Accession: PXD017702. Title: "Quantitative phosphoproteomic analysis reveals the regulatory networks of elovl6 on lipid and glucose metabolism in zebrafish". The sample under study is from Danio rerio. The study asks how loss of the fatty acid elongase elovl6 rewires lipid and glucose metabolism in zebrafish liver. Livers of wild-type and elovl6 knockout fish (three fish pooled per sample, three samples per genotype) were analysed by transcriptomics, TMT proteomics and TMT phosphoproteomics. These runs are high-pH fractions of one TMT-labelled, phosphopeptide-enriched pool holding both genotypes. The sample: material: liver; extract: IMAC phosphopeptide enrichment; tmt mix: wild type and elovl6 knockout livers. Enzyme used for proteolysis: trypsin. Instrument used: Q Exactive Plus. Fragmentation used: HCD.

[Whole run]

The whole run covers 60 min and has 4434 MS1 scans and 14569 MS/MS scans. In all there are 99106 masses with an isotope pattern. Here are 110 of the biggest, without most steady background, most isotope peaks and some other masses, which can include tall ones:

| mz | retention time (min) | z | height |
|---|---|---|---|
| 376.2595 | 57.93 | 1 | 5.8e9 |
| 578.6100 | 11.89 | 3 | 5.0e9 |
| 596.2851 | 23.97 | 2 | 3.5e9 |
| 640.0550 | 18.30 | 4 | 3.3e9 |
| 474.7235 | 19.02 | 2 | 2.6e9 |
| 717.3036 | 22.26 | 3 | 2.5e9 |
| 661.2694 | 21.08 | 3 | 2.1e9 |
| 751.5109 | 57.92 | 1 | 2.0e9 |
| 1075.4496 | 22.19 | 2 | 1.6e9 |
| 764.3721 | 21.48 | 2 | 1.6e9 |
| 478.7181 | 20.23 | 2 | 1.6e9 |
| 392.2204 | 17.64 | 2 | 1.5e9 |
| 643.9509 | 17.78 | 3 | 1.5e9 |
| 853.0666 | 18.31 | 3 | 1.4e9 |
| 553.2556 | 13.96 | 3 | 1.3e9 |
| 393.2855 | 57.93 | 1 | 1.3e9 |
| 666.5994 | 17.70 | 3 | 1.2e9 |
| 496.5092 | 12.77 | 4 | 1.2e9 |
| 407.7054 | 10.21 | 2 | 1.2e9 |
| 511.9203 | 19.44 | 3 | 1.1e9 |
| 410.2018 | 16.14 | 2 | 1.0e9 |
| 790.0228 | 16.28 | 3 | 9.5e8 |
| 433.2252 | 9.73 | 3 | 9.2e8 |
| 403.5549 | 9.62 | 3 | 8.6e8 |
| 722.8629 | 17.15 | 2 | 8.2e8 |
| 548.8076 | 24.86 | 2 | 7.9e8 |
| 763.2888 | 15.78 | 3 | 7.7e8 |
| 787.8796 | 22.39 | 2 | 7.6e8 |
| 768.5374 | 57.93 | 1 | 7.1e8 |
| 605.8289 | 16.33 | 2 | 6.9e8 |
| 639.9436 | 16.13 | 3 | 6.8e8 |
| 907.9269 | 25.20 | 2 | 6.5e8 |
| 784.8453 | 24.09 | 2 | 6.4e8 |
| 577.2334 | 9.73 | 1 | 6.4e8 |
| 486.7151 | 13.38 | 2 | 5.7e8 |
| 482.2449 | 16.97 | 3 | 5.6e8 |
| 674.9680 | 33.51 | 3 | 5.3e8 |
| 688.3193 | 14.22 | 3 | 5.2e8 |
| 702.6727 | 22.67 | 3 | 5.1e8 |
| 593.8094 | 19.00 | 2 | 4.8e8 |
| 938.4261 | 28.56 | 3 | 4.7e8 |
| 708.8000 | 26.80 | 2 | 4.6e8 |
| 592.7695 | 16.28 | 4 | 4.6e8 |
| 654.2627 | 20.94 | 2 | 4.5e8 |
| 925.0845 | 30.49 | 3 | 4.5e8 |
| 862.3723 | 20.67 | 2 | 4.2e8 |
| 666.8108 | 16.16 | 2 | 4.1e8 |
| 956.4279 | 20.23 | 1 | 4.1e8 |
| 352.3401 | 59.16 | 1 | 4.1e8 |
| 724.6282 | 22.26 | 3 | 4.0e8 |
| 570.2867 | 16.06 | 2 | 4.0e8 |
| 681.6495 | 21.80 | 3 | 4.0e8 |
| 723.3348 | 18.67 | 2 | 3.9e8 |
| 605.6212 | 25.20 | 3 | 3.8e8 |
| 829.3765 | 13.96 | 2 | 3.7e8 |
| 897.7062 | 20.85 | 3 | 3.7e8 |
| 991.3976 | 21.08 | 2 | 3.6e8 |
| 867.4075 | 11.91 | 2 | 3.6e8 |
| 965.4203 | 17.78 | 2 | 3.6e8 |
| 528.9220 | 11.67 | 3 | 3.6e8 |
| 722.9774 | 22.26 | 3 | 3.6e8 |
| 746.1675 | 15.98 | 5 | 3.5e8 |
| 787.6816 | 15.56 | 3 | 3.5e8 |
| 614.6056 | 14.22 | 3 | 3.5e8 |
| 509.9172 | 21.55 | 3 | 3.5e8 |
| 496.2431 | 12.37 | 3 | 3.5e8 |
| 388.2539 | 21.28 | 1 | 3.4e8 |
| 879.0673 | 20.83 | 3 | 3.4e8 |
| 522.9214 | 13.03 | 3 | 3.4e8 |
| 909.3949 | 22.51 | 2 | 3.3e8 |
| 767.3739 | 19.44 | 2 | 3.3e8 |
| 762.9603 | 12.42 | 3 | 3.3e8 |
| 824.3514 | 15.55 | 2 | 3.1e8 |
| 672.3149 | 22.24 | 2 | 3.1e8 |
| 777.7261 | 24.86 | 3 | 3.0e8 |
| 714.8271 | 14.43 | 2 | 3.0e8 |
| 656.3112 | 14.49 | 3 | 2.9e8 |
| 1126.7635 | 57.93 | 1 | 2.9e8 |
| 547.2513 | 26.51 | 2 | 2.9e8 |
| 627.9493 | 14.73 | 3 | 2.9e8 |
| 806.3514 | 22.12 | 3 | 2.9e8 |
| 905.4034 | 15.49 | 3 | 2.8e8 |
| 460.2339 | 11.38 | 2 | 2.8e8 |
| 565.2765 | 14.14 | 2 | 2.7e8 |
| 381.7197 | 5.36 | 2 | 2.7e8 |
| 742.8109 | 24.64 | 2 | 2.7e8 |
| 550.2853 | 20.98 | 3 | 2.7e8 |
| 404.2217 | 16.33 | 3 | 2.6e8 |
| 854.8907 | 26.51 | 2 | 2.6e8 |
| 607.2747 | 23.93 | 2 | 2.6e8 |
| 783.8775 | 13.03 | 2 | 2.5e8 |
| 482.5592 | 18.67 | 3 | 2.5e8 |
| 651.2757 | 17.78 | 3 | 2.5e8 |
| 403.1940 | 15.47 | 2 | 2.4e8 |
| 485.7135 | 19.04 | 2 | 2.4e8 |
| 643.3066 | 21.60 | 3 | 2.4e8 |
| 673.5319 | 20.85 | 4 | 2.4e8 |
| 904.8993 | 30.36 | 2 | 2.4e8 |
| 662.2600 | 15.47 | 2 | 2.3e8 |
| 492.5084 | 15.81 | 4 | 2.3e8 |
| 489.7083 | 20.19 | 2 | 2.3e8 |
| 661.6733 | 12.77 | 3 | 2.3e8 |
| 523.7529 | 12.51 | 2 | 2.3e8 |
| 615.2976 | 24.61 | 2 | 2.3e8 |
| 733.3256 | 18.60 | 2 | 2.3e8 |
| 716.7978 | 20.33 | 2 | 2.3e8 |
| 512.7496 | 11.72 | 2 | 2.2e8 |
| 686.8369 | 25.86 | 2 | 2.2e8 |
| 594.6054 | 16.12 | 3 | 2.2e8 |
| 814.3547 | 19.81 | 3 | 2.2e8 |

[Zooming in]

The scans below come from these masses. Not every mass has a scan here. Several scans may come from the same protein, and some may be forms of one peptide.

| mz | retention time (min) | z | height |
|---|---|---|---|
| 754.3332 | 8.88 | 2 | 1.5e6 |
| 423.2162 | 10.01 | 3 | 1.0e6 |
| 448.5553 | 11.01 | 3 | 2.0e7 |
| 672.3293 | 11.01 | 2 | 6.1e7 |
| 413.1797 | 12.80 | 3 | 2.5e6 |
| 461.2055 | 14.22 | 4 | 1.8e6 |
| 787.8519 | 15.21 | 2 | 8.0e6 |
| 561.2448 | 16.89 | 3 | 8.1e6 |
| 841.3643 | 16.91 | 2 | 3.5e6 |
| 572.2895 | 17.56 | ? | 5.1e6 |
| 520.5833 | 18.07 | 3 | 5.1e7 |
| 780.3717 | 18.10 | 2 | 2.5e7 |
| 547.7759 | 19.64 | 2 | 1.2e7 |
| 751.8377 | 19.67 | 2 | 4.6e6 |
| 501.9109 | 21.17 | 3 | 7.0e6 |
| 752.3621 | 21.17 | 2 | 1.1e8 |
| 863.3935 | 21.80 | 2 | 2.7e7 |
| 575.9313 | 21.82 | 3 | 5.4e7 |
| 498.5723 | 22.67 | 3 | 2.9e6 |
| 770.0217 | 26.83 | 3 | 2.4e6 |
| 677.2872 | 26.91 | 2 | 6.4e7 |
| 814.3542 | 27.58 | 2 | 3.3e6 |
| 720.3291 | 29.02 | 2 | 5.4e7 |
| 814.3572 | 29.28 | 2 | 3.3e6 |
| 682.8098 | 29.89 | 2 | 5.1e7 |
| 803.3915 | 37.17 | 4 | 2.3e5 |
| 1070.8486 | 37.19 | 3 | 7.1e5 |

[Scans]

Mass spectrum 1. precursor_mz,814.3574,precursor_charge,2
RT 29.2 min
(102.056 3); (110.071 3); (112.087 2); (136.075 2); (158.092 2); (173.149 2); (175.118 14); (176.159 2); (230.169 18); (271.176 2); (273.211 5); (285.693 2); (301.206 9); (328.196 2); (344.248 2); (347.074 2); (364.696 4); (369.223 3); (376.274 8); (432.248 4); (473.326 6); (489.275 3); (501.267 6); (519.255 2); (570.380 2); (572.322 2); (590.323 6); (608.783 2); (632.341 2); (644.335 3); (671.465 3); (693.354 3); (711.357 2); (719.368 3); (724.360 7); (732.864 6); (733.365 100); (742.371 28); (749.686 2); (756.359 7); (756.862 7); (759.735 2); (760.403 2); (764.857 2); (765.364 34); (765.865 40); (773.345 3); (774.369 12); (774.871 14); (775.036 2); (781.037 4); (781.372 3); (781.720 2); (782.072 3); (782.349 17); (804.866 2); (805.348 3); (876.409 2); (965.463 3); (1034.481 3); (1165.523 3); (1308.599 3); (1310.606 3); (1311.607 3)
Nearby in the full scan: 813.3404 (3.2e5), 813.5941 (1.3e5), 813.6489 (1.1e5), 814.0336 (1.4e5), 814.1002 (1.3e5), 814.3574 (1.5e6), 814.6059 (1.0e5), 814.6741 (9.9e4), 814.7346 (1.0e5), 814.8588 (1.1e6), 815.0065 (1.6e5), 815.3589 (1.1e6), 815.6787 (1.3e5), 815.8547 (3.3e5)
Peak annotations:
mz,ion
765.87,parent-H3PO4²⁺ 13C
765.36,parent-H3PO4²⁺
230.17,tag ion
782.35,parent-CH4SO²⁺
175.12,y1
301.21,b1
501.27,b3-H3PO4
590.32,y6
273.21,a1
432.25,b2
805.35,parent-H2O²⁺
719.37,y7
965.46,y9-CH4SO
102.06,immonium E
489.28,y5
158.09,y1-NH3
328.20,y3-NH3
136.08,immonium Y
271.18,y2-NH3
112.09,immonium R-NH3
Candidates:
1. [TMT6plex]-AMS[Phospho]M[Oxidation]YETGSGLR [strong]

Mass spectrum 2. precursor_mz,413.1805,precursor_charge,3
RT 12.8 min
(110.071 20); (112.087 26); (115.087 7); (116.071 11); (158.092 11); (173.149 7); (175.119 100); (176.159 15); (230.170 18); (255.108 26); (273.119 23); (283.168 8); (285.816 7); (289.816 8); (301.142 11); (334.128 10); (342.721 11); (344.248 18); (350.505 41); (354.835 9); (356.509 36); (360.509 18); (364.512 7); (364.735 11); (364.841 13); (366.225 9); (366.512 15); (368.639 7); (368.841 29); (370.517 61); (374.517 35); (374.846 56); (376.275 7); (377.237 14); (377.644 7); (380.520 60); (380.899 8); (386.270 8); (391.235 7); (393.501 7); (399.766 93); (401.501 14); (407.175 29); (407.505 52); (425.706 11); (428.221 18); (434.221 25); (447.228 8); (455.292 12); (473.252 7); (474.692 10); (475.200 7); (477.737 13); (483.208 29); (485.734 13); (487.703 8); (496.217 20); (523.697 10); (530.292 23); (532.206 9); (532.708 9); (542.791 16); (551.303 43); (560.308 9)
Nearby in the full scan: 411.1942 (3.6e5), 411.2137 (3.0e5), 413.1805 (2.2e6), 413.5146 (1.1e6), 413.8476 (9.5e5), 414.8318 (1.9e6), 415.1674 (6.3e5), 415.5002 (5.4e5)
Peak annotations: none
Candidates: no confident match

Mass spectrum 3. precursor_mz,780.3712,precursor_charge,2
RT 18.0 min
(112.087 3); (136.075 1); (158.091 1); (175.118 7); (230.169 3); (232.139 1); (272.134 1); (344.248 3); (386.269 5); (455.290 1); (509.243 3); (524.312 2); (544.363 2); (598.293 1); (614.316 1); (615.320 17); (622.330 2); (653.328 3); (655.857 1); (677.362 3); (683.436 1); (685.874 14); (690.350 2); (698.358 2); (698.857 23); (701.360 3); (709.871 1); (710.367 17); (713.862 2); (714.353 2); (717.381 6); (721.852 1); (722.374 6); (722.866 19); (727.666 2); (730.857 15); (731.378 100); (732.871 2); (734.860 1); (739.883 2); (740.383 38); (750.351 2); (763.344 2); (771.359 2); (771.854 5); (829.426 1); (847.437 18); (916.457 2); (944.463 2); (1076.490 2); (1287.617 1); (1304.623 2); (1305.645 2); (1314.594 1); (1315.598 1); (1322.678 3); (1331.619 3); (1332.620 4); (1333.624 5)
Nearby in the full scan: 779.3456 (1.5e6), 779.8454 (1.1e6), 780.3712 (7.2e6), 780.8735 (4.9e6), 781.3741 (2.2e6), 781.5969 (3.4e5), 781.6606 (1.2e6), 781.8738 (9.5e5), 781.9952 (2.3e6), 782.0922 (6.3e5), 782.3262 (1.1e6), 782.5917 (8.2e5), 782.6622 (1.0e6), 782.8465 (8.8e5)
Peak annotations:
mz,ion
731.38,parent-H3PO4²⁺
847.44,y7
615.32,b3-H3PO4
175.12,y1
386.27,b1
771.85,parent-NH3²⁺
112.09,immonium R-NH3
509.24,y4
230.17,tag ion
1076.49,y9-H3PO4
771.36,parent-H2O²⁺
916.46,y8-H3PO4
622.33,y5
272.13,y2-NH3
136.08,immonium Y
158.09,y1-NH3
Candidates:
1. [TMT6plex]-RC[Carbamidomethyl]S[Phospho]PQLGYNR [very strong]

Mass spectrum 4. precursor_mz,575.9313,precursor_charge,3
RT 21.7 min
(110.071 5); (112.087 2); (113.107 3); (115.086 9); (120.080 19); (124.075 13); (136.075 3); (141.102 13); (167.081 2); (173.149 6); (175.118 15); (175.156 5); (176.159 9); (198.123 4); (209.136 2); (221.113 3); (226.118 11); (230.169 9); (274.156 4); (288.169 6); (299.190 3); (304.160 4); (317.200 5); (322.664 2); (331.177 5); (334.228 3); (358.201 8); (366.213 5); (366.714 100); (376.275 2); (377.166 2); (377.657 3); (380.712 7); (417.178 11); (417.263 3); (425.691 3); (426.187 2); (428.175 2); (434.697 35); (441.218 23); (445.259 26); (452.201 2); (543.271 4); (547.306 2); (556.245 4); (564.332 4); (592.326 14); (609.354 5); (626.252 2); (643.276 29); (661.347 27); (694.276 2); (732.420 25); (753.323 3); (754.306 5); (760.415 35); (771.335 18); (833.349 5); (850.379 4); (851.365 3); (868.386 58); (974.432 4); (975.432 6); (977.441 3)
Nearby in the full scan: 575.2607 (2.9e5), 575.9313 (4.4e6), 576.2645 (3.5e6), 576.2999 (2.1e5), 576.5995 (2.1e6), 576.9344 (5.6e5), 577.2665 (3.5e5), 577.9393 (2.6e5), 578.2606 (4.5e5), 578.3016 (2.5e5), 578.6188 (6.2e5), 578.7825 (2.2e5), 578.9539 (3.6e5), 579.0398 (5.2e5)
Peak annotations:
mz,ion
868.39,y7
760.42,b5-H3PO4
434.70,y7²⁺
643.28,y5
661.35,b4-H3PO4
445.26,b2
441.22,y3
120.08,immonium F
771.34,y6
175.12,y1
592.33,b3
226.12,PQ internal
230.17,tag ion
754.31,y6-NH3
317.20,b1
110.07,immonium H
556.25,y4
850.38,y7-H2O
304.16,y2
198.12,PQ-CO internal
543.27,parent-H3PO4³⁺
564.33,a3
425.69,y7-H2O²⁺
851.37,y7-NH3
753.32,y6-H2O
417.26,a2
377.66,y6-NH3²⁺
221.11,y3²⁺
694.28,PQSDHE internal
377.17,y6-H2O²⁺
112.09,immonium R-NH3
426.19,y7-NH3²⁺
428.18,PQSD internal
626.25,y5-NH3
Candidates:
1. [TMT6plex]-SQFS[Phospho]VPQSDHER [very strong]

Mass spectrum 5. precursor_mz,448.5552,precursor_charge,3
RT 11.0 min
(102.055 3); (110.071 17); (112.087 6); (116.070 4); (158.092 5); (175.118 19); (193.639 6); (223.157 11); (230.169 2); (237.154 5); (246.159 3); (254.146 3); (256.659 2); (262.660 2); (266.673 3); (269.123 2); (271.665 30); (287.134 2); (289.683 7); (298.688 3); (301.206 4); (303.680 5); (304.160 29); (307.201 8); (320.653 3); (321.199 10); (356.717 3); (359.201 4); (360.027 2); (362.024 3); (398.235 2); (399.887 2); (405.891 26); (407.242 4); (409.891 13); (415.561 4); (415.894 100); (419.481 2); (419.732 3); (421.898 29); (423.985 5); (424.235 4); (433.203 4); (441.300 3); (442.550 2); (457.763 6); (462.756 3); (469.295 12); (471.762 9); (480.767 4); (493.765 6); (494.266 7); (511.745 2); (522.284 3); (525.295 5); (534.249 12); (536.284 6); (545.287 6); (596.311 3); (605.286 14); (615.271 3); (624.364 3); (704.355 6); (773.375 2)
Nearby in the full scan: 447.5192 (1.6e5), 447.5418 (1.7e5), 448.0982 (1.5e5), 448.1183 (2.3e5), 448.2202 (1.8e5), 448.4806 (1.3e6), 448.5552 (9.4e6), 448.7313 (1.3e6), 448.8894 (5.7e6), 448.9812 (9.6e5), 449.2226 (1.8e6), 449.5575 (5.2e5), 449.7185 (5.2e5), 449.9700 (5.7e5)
Peak annotations:
mz,ion
415.89,parent-H3PO4³⁺
271.67,b3-H3PO4²⁺
304.16,y2
175.12,y1
605.29,y5
534.25,y4
321.20,b4-H3PO4²⁺
471.76,b7-H3PO4²⁺
193.64,b1²⁺
536.28,b8-H3PO4²⁺
112.09,immonium R-NH3
704.36,y6
158.09,y1-NH3
237.15,b2²⁺
407.24,b6-H3PO4²⁺
433.20,y3
102.06,immonium E
356.72,b5-H3PO4²⁺
320.65,b3²⁺
511.75,b7-H2O²⁺
230.17,tag ion
773.38,y7-H3PO4
442.55,parent-H2O³⁺
287.13,y2-NH3
Candidates:
1. [TMT6plex]-RSS[Phospho]VATEER [strong]

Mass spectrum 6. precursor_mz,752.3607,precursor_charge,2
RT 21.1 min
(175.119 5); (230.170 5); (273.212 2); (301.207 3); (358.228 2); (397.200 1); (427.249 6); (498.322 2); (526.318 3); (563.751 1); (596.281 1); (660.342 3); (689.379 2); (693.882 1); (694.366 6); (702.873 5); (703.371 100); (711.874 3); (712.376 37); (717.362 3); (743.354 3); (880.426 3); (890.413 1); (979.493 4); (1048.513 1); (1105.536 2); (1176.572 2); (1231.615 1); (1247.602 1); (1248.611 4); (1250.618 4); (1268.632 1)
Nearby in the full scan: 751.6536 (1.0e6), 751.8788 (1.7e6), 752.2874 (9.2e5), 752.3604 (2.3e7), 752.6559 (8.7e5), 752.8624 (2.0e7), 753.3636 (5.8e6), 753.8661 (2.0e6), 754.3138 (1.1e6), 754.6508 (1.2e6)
Peak annotations:
mz,ion
703.37,parent-H3PO4²⁺
427.25,b3-H3PO4
175.12,y1
230.17,tag ion
979.49,y11
880.43,y10
743.35,parent-H2O²⁺
717.36,y9
526.32,b4-H3PO4
660.34,y8
301.21,b1
358.23,b2
1105.54,y13-H3PO4
273.21,a1
689.38,b5-H3PO4
1048.51,y12-H3PO4
1231.62,b13-H3PO4
Candidates:
1. [TMT6plex]-AGS[Phospho]VYGGAGGSGVR [very strong]

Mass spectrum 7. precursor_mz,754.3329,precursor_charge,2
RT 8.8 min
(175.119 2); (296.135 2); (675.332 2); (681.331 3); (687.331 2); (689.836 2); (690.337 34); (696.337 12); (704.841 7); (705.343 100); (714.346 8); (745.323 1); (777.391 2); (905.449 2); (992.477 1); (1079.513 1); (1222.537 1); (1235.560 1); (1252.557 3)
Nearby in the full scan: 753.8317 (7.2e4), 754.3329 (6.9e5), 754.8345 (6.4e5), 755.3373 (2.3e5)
Peak annotations:
mz,ion
705.34,parent-H3PO4²⁺
175.12,y1
777.39,b7
905.45,b9
1235.56,b13-H3PO4
1079.51,b11
992.48,b10
745.32,parent-H2O²⁺
Candidates:
1. [TMT6plex]-GGSSSTAGASSS[Phospho]SR [weak]
2. [TMT6plex]-GGSSSTAGASSSS[Phospho]R [weak]

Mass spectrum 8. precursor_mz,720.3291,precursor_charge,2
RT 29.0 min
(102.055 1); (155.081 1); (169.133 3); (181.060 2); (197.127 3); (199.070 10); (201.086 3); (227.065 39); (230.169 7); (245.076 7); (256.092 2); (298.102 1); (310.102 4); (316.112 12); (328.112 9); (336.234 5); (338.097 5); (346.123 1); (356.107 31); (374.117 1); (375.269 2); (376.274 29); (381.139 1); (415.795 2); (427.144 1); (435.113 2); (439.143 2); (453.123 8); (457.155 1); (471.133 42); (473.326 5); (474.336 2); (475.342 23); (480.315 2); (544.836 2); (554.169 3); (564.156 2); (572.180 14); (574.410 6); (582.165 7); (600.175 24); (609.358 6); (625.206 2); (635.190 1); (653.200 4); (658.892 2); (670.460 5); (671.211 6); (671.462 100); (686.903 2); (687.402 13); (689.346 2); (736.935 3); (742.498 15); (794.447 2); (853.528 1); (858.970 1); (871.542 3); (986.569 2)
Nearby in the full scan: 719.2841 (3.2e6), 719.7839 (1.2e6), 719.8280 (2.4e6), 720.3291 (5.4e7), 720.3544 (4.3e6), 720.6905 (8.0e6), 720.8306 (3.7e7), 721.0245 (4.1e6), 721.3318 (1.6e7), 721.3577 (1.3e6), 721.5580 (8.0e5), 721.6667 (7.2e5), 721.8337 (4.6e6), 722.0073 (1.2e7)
Peak annotations:
mz,ion
671.46,y4
471.13,b4-H3PO4
227.07,b2-H3PO4
356.11,b3-H3PO4
376.27,y1
600.18,b5-H3PO4
475.34,y2
742.50,y5
316.11,DEA internal
245.08,DE internal
230.17,tag ion
671.21,b6-H3PO4
574.41,y3
197.13,PV internal
201.09,EA internal
871.54,y6
169.13,PV-CO internal
986.57,y7
374.12,EDE internal
298.10,DEA-H2O internal
853.53,y6-H2O
102.06,immonium E
Candidates:
1. [Acetyl]-S[Phospho]DEDEAPVVK[TMT6plex] [very strong]

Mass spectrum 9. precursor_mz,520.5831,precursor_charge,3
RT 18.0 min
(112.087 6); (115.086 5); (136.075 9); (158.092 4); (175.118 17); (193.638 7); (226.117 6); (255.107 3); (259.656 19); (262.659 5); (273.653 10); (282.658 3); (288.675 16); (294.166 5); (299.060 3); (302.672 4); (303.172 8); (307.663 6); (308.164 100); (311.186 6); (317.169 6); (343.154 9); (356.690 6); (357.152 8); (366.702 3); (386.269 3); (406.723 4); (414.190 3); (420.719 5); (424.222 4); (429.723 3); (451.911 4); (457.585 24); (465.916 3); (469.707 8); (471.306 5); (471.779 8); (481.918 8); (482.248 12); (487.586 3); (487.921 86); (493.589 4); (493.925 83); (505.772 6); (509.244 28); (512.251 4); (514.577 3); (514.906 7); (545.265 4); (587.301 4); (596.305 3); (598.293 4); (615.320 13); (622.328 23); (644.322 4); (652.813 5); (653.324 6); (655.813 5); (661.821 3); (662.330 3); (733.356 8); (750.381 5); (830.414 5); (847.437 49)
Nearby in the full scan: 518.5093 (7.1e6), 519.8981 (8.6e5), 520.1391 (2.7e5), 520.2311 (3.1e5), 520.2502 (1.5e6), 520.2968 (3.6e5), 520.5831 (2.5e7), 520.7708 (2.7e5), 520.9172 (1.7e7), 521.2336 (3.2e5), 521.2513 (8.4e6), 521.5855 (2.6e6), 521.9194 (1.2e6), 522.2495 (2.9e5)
Same neutral mass as scan 3, at another charge and at about the same time. Recurring here: scan 3's b1, y1, y4, y5 and y7.
Peak annotations:
mz,ion
308.16,b3-H3PO4²⁺
487.92,parent-H3PO4³⁺
847.44,y7
509.24,y4
622.33,y5
175.12,y1
615.32,b3-H3PO4
273.65,b2²⁺
136.08,immonium Y
469.71,b5²⁺
733.36,y6-NH3
357.15,b3²⁺
193.64,b1²⁺
514.91,parent-NH3³⁺
226.12,PQ internal
112.09,immonium R-NH3
356.69,b4-H3PO4²⁺
505.77,b7-H3PO4²⁺
420.72,b5-H3PO4²⁺
830.41,y7-NH3
750.38,y6
587.30,b8-H3PO4²⁺
644.32,b9-H3PO4²⁺
424.22,y7²⁺
158.09,y1-NH3
386.27,b1
514.58,parent-H2O³⁺
Candidates:
1. [TMT6plex]-RC[Carbamidomethyl]S[Phospho]PQLGYNR [very strong]

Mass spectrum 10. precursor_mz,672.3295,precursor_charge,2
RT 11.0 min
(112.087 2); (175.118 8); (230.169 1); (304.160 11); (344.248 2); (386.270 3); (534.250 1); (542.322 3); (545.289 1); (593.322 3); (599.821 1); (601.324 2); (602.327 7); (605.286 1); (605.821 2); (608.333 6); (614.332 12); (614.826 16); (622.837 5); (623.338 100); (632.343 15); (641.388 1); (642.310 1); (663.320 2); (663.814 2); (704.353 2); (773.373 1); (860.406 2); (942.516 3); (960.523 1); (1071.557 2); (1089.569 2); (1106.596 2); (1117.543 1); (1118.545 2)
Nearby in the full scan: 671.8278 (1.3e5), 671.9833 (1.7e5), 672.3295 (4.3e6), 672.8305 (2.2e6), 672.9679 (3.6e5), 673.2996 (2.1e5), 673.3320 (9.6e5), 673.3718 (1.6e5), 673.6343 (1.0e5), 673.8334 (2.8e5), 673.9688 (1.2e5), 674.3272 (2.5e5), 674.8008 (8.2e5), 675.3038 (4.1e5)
The same neutral mass as scan 5, at another charge and at about the same time. Recurring here: scan 5's y1, y2, y4, y5 and y6.
Peak annotations:
mz,ion
623.34,parent-H3PO4²⁺
304.16,y2
175.12,y1
942.52,b7-H3PO4
542.32,b3-H3PO4
386.27,b1
860.41,y8-H3PO4
663.81,parent-NH3²⁺
663.32,parent-H2O²⁺
112.09,immonium R-NH3
1071.56,b8-H3PO4
704.35,y6
773.37,y7-H3PO4
230.17,tag ion
605.29,y5
641.39,b4-H3PO4
534.25,y4
Candidates:
1. [TMT6plex]-RSS[Phospho]VATEER [moderate]
2. [TMT6plex]-RS[Phospho]SVATEER [very weak]

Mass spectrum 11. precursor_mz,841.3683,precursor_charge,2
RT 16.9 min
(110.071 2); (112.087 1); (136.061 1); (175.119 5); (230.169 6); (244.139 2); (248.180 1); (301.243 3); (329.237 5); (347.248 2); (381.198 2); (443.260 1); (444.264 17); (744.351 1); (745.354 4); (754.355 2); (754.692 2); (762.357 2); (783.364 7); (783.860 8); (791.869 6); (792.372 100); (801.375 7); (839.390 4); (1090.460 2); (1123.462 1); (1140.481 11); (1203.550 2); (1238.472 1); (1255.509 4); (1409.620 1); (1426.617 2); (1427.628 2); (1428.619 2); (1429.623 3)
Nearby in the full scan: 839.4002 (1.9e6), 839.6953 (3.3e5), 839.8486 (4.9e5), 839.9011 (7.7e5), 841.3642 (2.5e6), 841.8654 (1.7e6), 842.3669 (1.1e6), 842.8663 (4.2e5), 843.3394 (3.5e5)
Peak annotations:
mz,ion
792.37,parent-H3PO4²⁺
444.26,b2
1140.48,y10-H3PO4
230.17,tag ion
175.12,y1
329.24,b1
839.39,y7-H3PO4
1255.51,y11-H3PO4
745.35,b5
301.24,a1
244.14,y2-H3PO4
1203.55,b9
1090.46,b8
110.07,immonium H
381.20,y3-H3PO4
112.09,immonium R-NH3
1409.62,b11-H3PO4
Candidates:
1. [TMT6plex]-VN[Deamidated]GEDC[Carbamidomethyl]GQLHS[Phospho]R [strong]

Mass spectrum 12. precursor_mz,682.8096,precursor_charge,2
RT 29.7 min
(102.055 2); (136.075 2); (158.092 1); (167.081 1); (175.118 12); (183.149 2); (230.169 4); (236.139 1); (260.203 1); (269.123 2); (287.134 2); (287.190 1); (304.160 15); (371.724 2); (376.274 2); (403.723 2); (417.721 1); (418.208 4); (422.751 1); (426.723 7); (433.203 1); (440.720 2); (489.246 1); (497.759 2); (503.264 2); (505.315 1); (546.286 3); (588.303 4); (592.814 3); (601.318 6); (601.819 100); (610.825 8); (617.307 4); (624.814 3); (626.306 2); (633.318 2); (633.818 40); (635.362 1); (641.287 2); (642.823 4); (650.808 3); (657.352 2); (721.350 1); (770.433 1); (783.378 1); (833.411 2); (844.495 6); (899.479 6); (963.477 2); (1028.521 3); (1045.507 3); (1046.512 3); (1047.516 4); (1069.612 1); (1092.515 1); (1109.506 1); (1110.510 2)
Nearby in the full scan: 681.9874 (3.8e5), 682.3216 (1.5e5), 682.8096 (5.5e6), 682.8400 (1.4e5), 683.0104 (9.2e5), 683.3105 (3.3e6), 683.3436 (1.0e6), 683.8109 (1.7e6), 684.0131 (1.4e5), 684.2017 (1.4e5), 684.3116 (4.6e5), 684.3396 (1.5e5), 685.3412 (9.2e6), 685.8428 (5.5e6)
Peak annotations:
mz,ion
633.82,parent-H3PO4²⁺
304.16,y2
175.12,y1
230.17,tag ion
650.81,parent-CH4SO²⁺
546.29,y4
963.48,b7-H3PO4
287.13,y2-NH3
102.06,immonium E
833.41,y7-H3PO4
158.09,y1-NH3
1092.52,b8-H3PO4
721.35,b5-H3PO4
287.19,b1
433.20,y3
Candidates:
1. [TMT6plex]-GM[Oxidation]AFS[Phospho]LEER [very strong]

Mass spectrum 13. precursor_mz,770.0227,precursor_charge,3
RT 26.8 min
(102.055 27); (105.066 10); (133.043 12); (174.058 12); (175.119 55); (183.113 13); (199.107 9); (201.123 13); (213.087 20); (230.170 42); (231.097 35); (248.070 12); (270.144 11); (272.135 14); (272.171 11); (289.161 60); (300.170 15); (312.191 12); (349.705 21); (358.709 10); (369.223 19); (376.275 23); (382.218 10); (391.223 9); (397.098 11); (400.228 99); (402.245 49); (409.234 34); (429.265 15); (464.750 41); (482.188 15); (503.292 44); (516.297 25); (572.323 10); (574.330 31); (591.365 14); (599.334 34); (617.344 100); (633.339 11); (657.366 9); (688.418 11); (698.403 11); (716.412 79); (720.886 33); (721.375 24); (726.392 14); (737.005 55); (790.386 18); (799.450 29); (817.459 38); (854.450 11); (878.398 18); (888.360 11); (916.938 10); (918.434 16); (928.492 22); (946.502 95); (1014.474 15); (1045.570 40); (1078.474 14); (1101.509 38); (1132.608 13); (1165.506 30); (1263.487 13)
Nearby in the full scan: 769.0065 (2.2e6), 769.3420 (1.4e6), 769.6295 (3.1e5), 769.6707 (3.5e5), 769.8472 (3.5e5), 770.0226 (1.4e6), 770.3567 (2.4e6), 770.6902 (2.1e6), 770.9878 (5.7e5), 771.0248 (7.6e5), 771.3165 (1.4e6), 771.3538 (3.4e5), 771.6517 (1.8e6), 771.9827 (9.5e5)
Peak annotations:
mz,ion
617.34,b5
946.50,b8
716.41,b6
289.16,y2
175.12,y1
402.25,y3
503.29,y4
230.17,tag ion
1045.57,b9
817.46,b7
231.10,TE internal
599.33,b5-H2O
574.33,y5
1165.51,y10-H3PO4
799.45,b7-H2O
102.06,immonium E
516.30,b4
928.49,b8-H2O
213.09,TE-H2O internal
790.39,y7-H3PO4
429.27,b3
272.14,y2-NH3
1078.47,y9-H3PO4
1132.61,b10
1263.49,y10
183.11,TV-H2O internal
201.12,TV internal
248.07,SC[Carbamidomethyl] internal
133.04,immonium C(cam)
688.42,a6
698.40,b6-H2O
888.36,y7
657.37,y6-CH4SO
Candidates:
1. [TMT6plex]-GAASTVTEVSC[Carbamidomethyl]QS[Phospho]M[Oxidation]ATLNR [very strong]

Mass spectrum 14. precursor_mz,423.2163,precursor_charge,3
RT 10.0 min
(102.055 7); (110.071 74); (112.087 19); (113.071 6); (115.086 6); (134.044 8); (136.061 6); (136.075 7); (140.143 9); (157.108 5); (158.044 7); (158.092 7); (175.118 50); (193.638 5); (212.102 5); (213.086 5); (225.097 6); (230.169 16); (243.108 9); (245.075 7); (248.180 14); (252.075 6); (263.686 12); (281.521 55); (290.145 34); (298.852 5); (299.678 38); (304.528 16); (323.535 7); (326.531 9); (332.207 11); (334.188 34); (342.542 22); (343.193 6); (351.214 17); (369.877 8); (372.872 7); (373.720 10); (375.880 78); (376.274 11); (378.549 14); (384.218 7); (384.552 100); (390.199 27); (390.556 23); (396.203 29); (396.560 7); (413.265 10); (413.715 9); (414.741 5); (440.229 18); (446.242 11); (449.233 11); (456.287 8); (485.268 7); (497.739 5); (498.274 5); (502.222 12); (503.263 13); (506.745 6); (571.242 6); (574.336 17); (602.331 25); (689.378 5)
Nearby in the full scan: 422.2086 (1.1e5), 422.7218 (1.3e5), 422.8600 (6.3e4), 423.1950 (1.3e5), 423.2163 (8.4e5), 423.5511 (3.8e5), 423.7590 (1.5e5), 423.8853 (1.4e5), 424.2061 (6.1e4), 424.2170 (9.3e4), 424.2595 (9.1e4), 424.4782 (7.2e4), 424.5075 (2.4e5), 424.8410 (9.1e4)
Peak annotations: none
Candidates: no reliable match

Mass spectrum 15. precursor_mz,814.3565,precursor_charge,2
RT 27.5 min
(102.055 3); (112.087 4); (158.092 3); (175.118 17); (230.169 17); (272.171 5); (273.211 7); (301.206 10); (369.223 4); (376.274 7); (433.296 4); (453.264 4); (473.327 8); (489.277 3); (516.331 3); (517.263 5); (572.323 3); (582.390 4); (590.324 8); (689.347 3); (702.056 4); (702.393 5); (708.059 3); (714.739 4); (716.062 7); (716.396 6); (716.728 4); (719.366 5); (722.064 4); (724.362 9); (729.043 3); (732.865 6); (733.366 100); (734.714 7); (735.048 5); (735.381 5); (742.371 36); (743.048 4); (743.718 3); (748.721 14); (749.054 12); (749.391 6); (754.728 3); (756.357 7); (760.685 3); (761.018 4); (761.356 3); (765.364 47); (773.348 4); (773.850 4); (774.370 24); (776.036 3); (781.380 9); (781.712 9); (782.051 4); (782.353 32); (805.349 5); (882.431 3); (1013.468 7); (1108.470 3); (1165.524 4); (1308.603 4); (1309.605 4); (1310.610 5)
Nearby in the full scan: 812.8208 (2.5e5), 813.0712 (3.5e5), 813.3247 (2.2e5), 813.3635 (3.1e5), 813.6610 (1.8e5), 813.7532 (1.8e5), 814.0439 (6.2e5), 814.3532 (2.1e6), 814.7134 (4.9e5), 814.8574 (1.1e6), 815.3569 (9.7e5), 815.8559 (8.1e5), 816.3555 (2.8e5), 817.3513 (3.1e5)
Same precursor as scan 1, but 2 min earlier. A modification may sit on another residue here, which would move the fragments between the two sites. The peaks in common include scan 1's b1, y1, y5, y6 and y7.
Peak annotations:
mz,ion
765.36,parent-H3PO4²⁺
782.35,parent-CH4SO²⁺
230.17,tag ion
175.12,y1
301.21,b1
590.32,y6
1013.47,y9
273.21,a1
517.26,b3-H3PO4
805.35,parent-H2O²⁺
719.37,y7
112.09,immonium R-NH3
489.28,y5
882.43,y8
102.06,immonium E
158.09,y1-NH3
Candidates:
1. [TMT6plex]-AM[Oxidation]S[Phospho]MYETGSGLR [very strong]

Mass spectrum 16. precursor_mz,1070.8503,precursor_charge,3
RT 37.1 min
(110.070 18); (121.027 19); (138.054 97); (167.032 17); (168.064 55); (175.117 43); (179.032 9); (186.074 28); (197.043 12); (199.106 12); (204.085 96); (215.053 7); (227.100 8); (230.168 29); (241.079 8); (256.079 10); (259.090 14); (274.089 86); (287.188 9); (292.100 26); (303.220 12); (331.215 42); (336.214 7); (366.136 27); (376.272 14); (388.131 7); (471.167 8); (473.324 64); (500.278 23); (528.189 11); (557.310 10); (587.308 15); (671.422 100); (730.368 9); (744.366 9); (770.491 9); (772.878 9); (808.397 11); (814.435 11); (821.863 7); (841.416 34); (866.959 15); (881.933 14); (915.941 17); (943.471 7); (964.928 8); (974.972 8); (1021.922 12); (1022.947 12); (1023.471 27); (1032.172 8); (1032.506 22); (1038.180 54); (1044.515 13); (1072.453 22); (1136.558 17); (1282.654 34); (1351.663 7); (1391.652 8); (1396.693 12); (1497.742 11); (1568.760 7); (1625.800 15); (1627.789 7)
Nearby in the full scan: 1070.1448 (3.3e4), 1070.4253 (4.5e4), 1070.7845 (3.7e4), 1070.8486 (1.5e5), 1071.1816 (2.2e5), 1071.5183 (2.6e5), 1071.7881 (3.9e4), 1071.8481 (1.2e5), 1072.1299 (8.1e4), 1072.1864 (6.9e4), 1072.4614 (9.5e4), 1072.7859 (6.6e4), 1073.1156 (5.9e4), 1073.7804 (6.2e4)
Peak annotations:
mz,ion
1038.18,parent-H3PO4³⁺
175.12,y1
331.22,b1
1282.65,y11
841.42,b7-H3PO4
230.17,tag ion
500.28,y4
110.07,immonium H
1136.56,y21²⁺
915.94,b17-H3PO4²⁺
1625.80,y15
587.31,y5
881.93,y16²⁺
303.22,a1
1396.69,y12
1497.74,y13
808.40,b15-H3PO4²⁺
814.44,y7
557.31,b3
744.37,b13-H3PO4²⁺
772.88,b14-H3PO4²⁺
964.93,b17²⁺
1391.65,y27-H3PO4²⁺
1568.76,y14
821.86,b14²⁺
943.47,y8
Candidates:
1. [TMT6plex]-TPEGSAS[Phospho]PVQGQHGATNPELENLSPLDR [weak]
2. [TMT6plex]-TPEGS[Phospho]ASPVQGQHGATNPELENLSPLDR [very weak]

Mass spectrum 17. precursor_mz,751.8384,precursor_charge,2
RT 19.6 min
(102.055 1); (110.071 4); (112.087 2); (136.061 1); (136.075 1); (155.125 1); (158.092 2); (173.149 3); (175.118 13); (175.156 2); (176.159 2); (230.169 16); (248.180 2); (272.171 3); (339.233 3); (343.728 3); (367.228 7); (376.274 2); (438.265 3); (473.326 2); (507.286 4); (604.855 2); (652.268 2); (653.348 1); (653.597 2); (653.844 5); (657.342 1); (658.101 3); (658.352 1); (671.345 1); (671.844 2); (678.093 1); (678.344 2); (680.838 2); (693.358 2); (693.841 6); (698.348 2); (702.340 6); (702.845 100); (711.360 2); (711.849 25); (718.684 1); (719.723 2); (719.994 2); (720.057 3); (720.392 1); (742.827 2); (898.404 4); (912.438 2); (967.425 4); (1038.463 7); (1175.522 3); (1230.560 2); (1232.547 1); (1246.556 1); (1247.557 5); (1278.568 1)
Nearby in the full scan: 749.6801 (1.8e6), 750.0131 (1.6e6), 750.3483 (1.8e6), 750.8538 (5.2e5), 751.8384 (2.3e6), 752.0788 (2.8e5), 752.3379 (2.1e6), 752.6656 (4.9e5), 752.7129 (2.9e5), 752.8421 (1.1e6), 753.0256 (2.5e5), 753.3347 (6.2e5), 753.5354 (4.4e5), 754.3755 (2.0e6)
Peak annotations:
mz,ion
702.85,parent-H3PO4²⁺
230.17,tag ion
175.12,y1
367.23,b1
1038.46,y9-H3PO4
110.07,immonium H
507.29,b3-H3PO4
898.40,y7
967.43,y8-H3PO4
438.27,b2
339.23,a1
742.83,parent-H2O²⁺
112.09,immonium R-NH3
652.27,y5
158.09,y1-NH3
102.06,immonium E
Candidates:
1. [TMT6plex]-HAS[Phospho]FVTC[Carbamidomethyl]SER [very strong]

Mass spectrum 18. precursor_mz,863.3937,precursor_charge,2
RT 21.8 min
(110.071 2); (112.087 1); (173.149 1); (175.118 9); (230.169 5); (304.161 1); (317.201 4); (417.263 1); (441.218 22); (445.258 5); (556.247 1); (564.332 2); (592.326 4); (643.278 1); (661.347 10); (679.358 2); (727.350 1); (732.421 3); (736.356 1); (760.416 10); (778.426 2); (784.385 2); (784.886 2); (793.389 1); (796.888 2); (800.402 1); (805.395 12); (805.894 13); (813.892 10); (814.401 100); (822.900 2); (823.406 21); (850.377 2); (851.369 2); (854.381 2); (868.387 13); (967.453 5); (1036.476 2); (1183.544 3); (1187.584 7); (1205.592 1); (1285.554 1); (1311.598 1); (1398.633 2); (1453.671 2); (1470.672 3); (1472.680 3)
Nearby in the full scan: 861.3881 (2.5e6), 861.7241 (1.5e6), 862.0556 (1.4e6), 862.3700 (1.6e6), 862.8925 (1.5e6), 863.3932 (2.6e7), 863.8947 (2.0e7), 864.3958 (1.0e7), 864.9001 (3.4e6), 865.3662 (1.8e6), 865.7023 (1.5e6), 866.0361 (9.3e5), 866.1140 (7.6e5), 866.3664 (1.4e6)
The same neutral mass as scan 4, in a different charge state and at about the same time. Recurring here: scan 4's b2, b3, y1, y2, y3, y4, y5 and y7.
Peak annotations:
mz,ion
814.40,parent-H3PO4²⁺
441.22,y3
868.39,y7
760.42,b5-H3PO4
661.35,b4-H3PO4
175.12,y1
1187.58,b9-H3PO4
230.17,tag ion
445.26,b2
967.45,y8
317.20,b1
592.33,b3
1183.54,y10-H3PO4
854.38,parent-H2O²⁺
1036.48,y9-H3PO4
850.38,y7-H2O
564.33,a3
1453.67,b11-H3PO4
851.37,y7-NH3
110.07,immonium H
112.09,immonium R-NH3
727.35,b11-H3PO4²⁺
417.26,a2
1285.55,b9
643.28,y5
1311.60,y11-H3PO4
556.25,y4
304.16,y2
Candidates:
1. [TMT6plex]-SQFS[Phospho]VPQSDHER [very strong]

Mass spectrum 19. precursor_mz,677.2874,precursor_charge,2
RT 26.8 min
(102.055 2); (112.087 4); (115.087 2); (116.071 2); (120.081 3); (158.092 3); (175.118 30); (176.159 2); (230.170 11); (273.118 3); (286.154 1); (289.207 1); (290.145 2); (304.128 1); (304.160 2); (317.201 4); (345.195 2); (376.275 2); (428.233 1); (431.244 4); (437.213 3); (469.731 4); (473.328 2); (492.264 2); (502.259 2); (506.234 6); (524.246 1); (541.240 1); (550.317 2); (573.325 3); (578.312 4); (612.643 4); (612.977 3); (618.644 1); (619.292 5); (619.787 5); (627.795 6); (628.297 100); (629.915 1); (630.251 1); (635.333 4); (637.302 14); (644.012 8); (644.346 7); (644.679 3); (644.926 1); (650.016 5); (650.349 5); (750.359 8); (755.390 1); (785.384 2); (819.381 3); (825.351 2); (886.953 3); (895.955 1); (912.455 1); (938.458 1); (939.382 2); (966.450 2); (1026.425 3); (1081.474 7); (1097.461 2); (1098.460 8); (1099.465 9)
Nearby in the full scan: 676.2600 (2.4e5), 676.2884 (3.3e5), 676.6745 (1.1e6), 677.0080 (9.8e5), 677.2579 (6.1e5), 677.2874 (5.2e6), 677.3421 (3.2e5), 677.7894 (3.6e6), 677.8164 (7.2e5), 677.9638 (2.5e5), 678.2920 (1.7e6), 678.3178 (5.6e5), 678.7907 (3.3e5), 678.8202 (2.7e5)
Peak annotations:
mz,ion
628.30,parent-H3PO4²⁺
175.12,y1
230.17,tag ion
750.36,b5
1081.47,b8-H3PO4
506.23,y4-H3PO4
112.09,immonium R-NH3
635.33,b4
317.20,b1
431.24,b2
578.31,b3
437.21,y3
158.09,y1-NH3
819.38,b6-H3PO4
273.12,y2-NH3
120.08,immonium F
550.32,a3
966.45,b7-H3PO4
825.35,y7-H3PO4
290.15,y2
289.21,a1
Candidates:
1. [TMT6plex]-SNFGDS[Phospho]FDR [very strong]

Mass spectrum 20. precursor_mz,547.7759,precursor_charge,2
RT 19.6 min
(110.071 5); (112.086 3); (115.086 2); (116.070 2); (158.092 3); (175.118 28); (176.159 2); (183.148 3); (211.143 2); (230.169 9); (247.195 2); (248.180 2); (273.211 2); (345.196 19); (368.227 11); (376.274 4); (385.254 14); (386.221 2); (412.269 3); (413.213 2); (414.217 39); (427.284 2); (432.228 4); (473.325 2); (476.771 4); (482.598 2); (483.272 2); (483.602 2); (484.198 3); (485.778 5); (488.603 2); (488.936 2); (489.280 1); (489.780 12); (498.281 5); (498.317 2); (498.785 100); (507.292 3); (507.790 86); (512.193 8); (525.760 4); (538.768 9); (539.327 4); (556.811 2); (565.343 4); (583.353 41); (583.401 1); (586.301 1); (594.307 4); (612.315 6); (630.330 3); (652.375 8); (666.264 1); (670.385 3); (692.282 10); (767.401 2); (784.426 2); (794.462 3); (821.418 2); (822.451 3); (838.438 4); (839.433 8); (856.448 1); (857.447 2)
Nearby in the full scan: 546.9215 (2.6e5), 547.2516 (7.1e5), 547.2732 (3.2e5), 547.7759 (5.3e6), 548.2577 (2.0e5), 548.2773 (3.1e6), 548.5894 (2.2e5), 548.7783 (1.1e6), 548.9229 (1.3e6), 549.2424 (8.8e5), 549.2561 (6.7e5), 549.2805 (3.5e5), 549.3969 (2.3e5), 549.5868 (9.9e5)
Peak annotations:
mz,ion
498.79,parent-H3PO4²⁺
583.35,y5
414.22,b2-H3PO4
175.12,y1
345.20,b1
385.25,y3
368.23,y3-NH3
692.28,b4-H2O
230.17,tag ion
538.77,parent-H2O²⁺
512.19,b2
652.38,y6-H3PO4
612.32,b4-H3PO4
565.34,y5-H2O
112.09,immonium R-NH3
183.15,PL-CO internal
158.09,y1-NH3
484.20,a2
822.45,b6-H3PO4
211.14,PL internal
Candidates:
1. [TMT6plex]-DS[Phospho]PTPLR [strong]

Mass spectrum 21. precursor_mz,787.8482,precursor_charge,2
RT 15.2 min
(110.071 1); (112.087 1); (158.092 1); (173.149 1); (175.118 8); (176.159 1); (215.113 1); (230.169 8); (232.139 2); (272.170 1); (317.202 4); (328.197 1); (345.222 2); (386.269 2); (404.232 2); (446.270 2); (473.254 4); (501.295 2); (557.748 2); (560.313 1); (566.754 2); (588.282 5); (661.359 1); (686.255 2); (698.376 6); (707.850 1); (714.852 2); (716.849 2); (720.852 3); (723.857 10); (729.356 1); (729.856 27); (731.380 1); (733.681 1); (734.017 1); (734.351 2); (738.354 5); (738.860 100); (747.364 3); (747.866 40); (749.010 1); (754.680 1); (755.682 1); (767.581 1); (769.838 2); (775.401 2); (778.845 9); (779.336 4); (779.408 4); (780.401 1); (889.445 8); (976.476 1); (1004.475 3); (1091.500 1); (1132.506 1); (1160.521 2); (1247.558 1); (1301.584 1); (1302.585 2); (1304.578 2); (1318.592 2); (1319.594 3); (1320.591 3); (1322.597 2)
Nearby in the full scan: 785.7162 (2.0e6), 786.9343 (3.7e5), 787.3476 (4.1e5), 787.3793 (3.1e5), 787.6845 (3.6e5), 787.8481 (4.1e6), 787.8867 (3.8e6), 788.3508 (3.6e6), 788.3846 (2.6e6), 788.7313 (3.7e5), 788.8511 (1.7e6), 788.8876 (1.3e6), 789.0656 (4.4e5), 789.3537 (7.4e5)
Peak annotations:
mz,ion
738.86,parent-H3PO4²⁺
778.85,parent-H2O²⁺
889.45,y8
175.12,y1
230.17,tag ion
588.28,b4-H3PO4
779.34,parent-NH3²⁺
473.25,b3-H3PO4
317.20,b1
1004.48,y9
404.23,b2
775.40,y7
232.14,y2
1160.52,y11-H3PO4
345.22,y3
686.26,b4
446.27,y4
328.20,y3-NH3
158.09,y1-NH3
215.11,y2-NH3
112.09,immonium R-NH3
560.31,y5
661.36,y6
1132.51,b9-H3PO4
Candidates:
1. [TMT6plex]-SSS[Phospho]DNNTNTLGR [moderate]
2. [TMT6plex]-SS[Phospho]SDNNTNTLGR [very weak]

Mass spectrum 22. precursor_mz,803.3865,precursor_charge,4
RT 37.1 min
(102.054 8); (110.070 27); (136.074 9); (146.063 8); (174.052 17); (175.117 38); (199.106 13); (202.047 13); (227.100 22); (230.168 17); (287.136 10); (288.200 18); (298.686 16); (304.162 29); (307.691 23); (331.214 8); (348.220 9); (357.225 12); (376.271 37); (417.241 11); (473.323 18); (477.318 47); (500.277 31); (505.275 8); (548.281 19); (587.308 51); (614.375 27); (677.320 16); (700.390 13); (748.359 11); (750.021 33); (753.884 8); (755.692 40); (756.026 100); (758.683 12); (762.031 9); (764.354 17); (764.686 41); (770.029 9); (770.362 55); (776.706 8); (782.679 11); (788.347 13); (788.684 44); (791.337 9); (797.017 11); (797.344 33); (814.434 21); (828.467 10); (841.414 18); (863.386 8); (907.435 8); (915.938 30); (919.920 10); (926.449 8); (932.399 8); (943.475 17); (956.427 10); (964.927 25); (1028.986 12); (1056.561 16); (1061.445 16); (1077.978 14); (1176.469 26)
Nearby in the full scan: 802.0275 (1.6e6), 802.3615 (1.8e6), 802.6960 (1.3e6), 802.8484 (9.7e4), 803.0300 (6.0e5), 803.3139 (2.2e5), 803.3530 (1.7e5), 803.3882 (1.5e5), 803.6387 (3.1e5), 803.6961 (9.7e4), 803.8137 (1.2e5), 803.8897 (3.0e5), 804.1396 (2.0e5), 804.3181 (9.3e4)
Peak annotations:
mz,ion
587.31,y5
175.12,y1
500.28,y4
915.94,b17-H3PO4²⁺
110.07,immonium H
964.93,b17²⁺
814.43,y7
841.41,b7-H3PO4
943.48,y8
230.17,tag ion
1056.56,y9
1077.98,b19²⁺
700.39,y6
1028.99,b19-H3PO4²⁺
102.05,immonium E
331.21,b1
926.45,y8-NH3
Candidates:
1. [TMT6plex]-TPEGSAS[Phospho]PVQGQHGATNPELENLSPLDR [weak]
2. [TMT6plex]-TPEGS[Phospho]ASPVQGQHGATNPELENLSPLDR [very weak]

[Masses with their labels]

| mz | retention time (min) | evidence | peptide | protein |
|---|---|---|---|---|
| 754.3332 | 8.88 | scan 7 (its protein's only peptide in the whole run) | [TMT6plex]-GGSSSTAGASSS[Phospho]SR (site uncertain) | hectd1 (rests on one peptide) |
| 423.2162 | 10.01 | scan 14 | unlabelled | - |
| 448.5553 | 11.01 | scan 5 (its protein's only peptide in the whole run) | [TMT6plex]-RSS[Phospho]VATEER | iqgap2 (rests on one peptide) |
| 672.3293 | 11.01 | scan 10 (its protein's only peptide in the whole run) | [TMT6plex]-RSS[Phospho]VATEER (site uncertain) | iqgap2 (rests on one peptide) |
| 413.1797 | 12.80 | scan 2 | unlabelled | - |
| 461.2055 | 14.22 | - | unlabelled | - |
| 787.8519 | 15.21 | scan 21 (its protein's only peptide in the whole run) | [TMT6plex]-SSS[Phospho]DNNTNTLGR (site uncertain) | hectd1 (rests on one peptide) |
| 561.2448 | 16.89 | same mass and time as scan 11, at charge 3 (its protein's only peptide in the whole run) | [TMT6plex]-VN[Deamidated]GEDC[Carbamidomethyl]GQLHS[Phospho]R | asgrl1 (rests on one peptide) |
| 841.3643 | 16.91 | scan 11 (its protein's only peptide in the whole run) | [TMT6plex]-VN[Deamidated]GEDC[Carbamidomethyl]GQLHS[Phospho]R | asgrl1 (rests on one peptide) |
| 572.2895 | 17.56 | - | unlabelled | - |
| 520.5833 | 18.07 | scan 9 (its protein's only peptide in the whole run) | [TMT6plex]-RC[Carbamidomethyl]S[Phospho]PQLGYNR | larp4ab (rests on one peptide) |
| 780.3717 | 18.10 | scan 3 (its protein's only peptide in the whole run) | [TMT6plex]-RC[Carbamidomethyl]S[Phospho]PQLGYNR | larp4ab (rests on one peptide) |
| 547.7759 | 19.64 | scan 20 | [TMT6plex]-DS[Phospho]PTPLR | ripk1l |
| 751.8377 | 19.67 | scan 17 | [TMT6plex]-HAS[Phospho]FVTC[Carbamidomethyl]SER | git2b |
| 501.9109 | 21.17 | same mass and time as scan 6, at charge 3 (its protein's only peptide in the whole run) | [TMT6plex]-AGS[Phospho]VYGGAGGSGVR | krt92 (or a close relative) (rests on one peptide) |
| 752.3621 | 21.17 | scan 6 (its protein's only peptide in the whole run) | [TMT6plex]-AGS[Phospho]VYGGAGGSGVR | krt92 (or a close relative) (rests on one peptide) |
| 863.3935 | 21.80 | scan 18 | [TMT6plex]-SQFS[Phospho]VPQSDHER | ripk1l |
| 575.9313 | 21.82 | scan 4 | [TMT6plex]-SQFS[Phospho]VPQSDHER | ripk1l |
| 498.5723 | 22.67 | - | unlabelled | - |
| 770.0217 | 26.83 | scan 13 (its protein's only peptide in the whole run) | [TMT6plex]-GAASTVTEVSC[Carbamidomethyl]QS[Phospho]M[Oxidation]ATLNR | n4bp3 (rests on one peptide) |
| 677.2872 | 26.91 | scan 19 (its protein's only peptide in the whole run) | [TMT6plex]-SNFGDS[Phospho]FDR | hnrnpm (rests on one peptide) |
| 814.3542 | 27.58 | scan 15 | [TMT6plex]-AM[Oxidation]S[Phospho]MYETGSGLR | git2b |
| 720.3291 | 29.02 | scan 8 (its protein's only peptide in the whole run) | [Acetyl]-S[Phospho]DEDEAPVVK[TMT6plex] | prpf4 (rests on one peptide) |
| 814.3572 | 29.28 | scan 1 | [TMT6plex]-AMS[Phospho]M[Oxidation]YETGSGLR | git2b |
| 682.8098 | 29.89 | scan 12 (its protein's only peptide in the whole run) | [TMT6plex]-GM[Oxidation]AFS[Phospho]LEER | me1 (rests on one peptide) |
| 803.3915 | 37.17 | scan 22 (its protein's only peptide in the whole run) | [TMT6plex]-TPEGSAS[Phospho]PVQGQHGATNPELENLSPLDR (site uncertain) | tomm70a (rests on one peptide) |
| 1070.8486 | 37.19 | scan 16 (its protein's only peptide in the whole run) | [TMT6plex]-TPEGSAS[Phospho]PVQGQHGATNPELENLSPLDR (site uncertain) | tomm70a (rests on one peptide) |

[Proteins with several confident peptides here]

- Scans 1, 15 and 17: 2 peptides of Zgc:158416 (git2b, A1L1V5). These scans cover residues 501-512 and 654-663 of its 736 residues.
- Scans 4, 18 and 20: 2 peptides of Receptor-interacting protein 1 (ripk1l, Q0MSH9). These scans cover residues 336-342 and 455-466 of its 661 residues.
- Scans 7 and 21: 2 peptides of E3 ubiquitin-protein ligase (hectd1, A0A8M3AJX0). These scans cover residues 1372-1385 and 1569-1580 of its 2585 residues.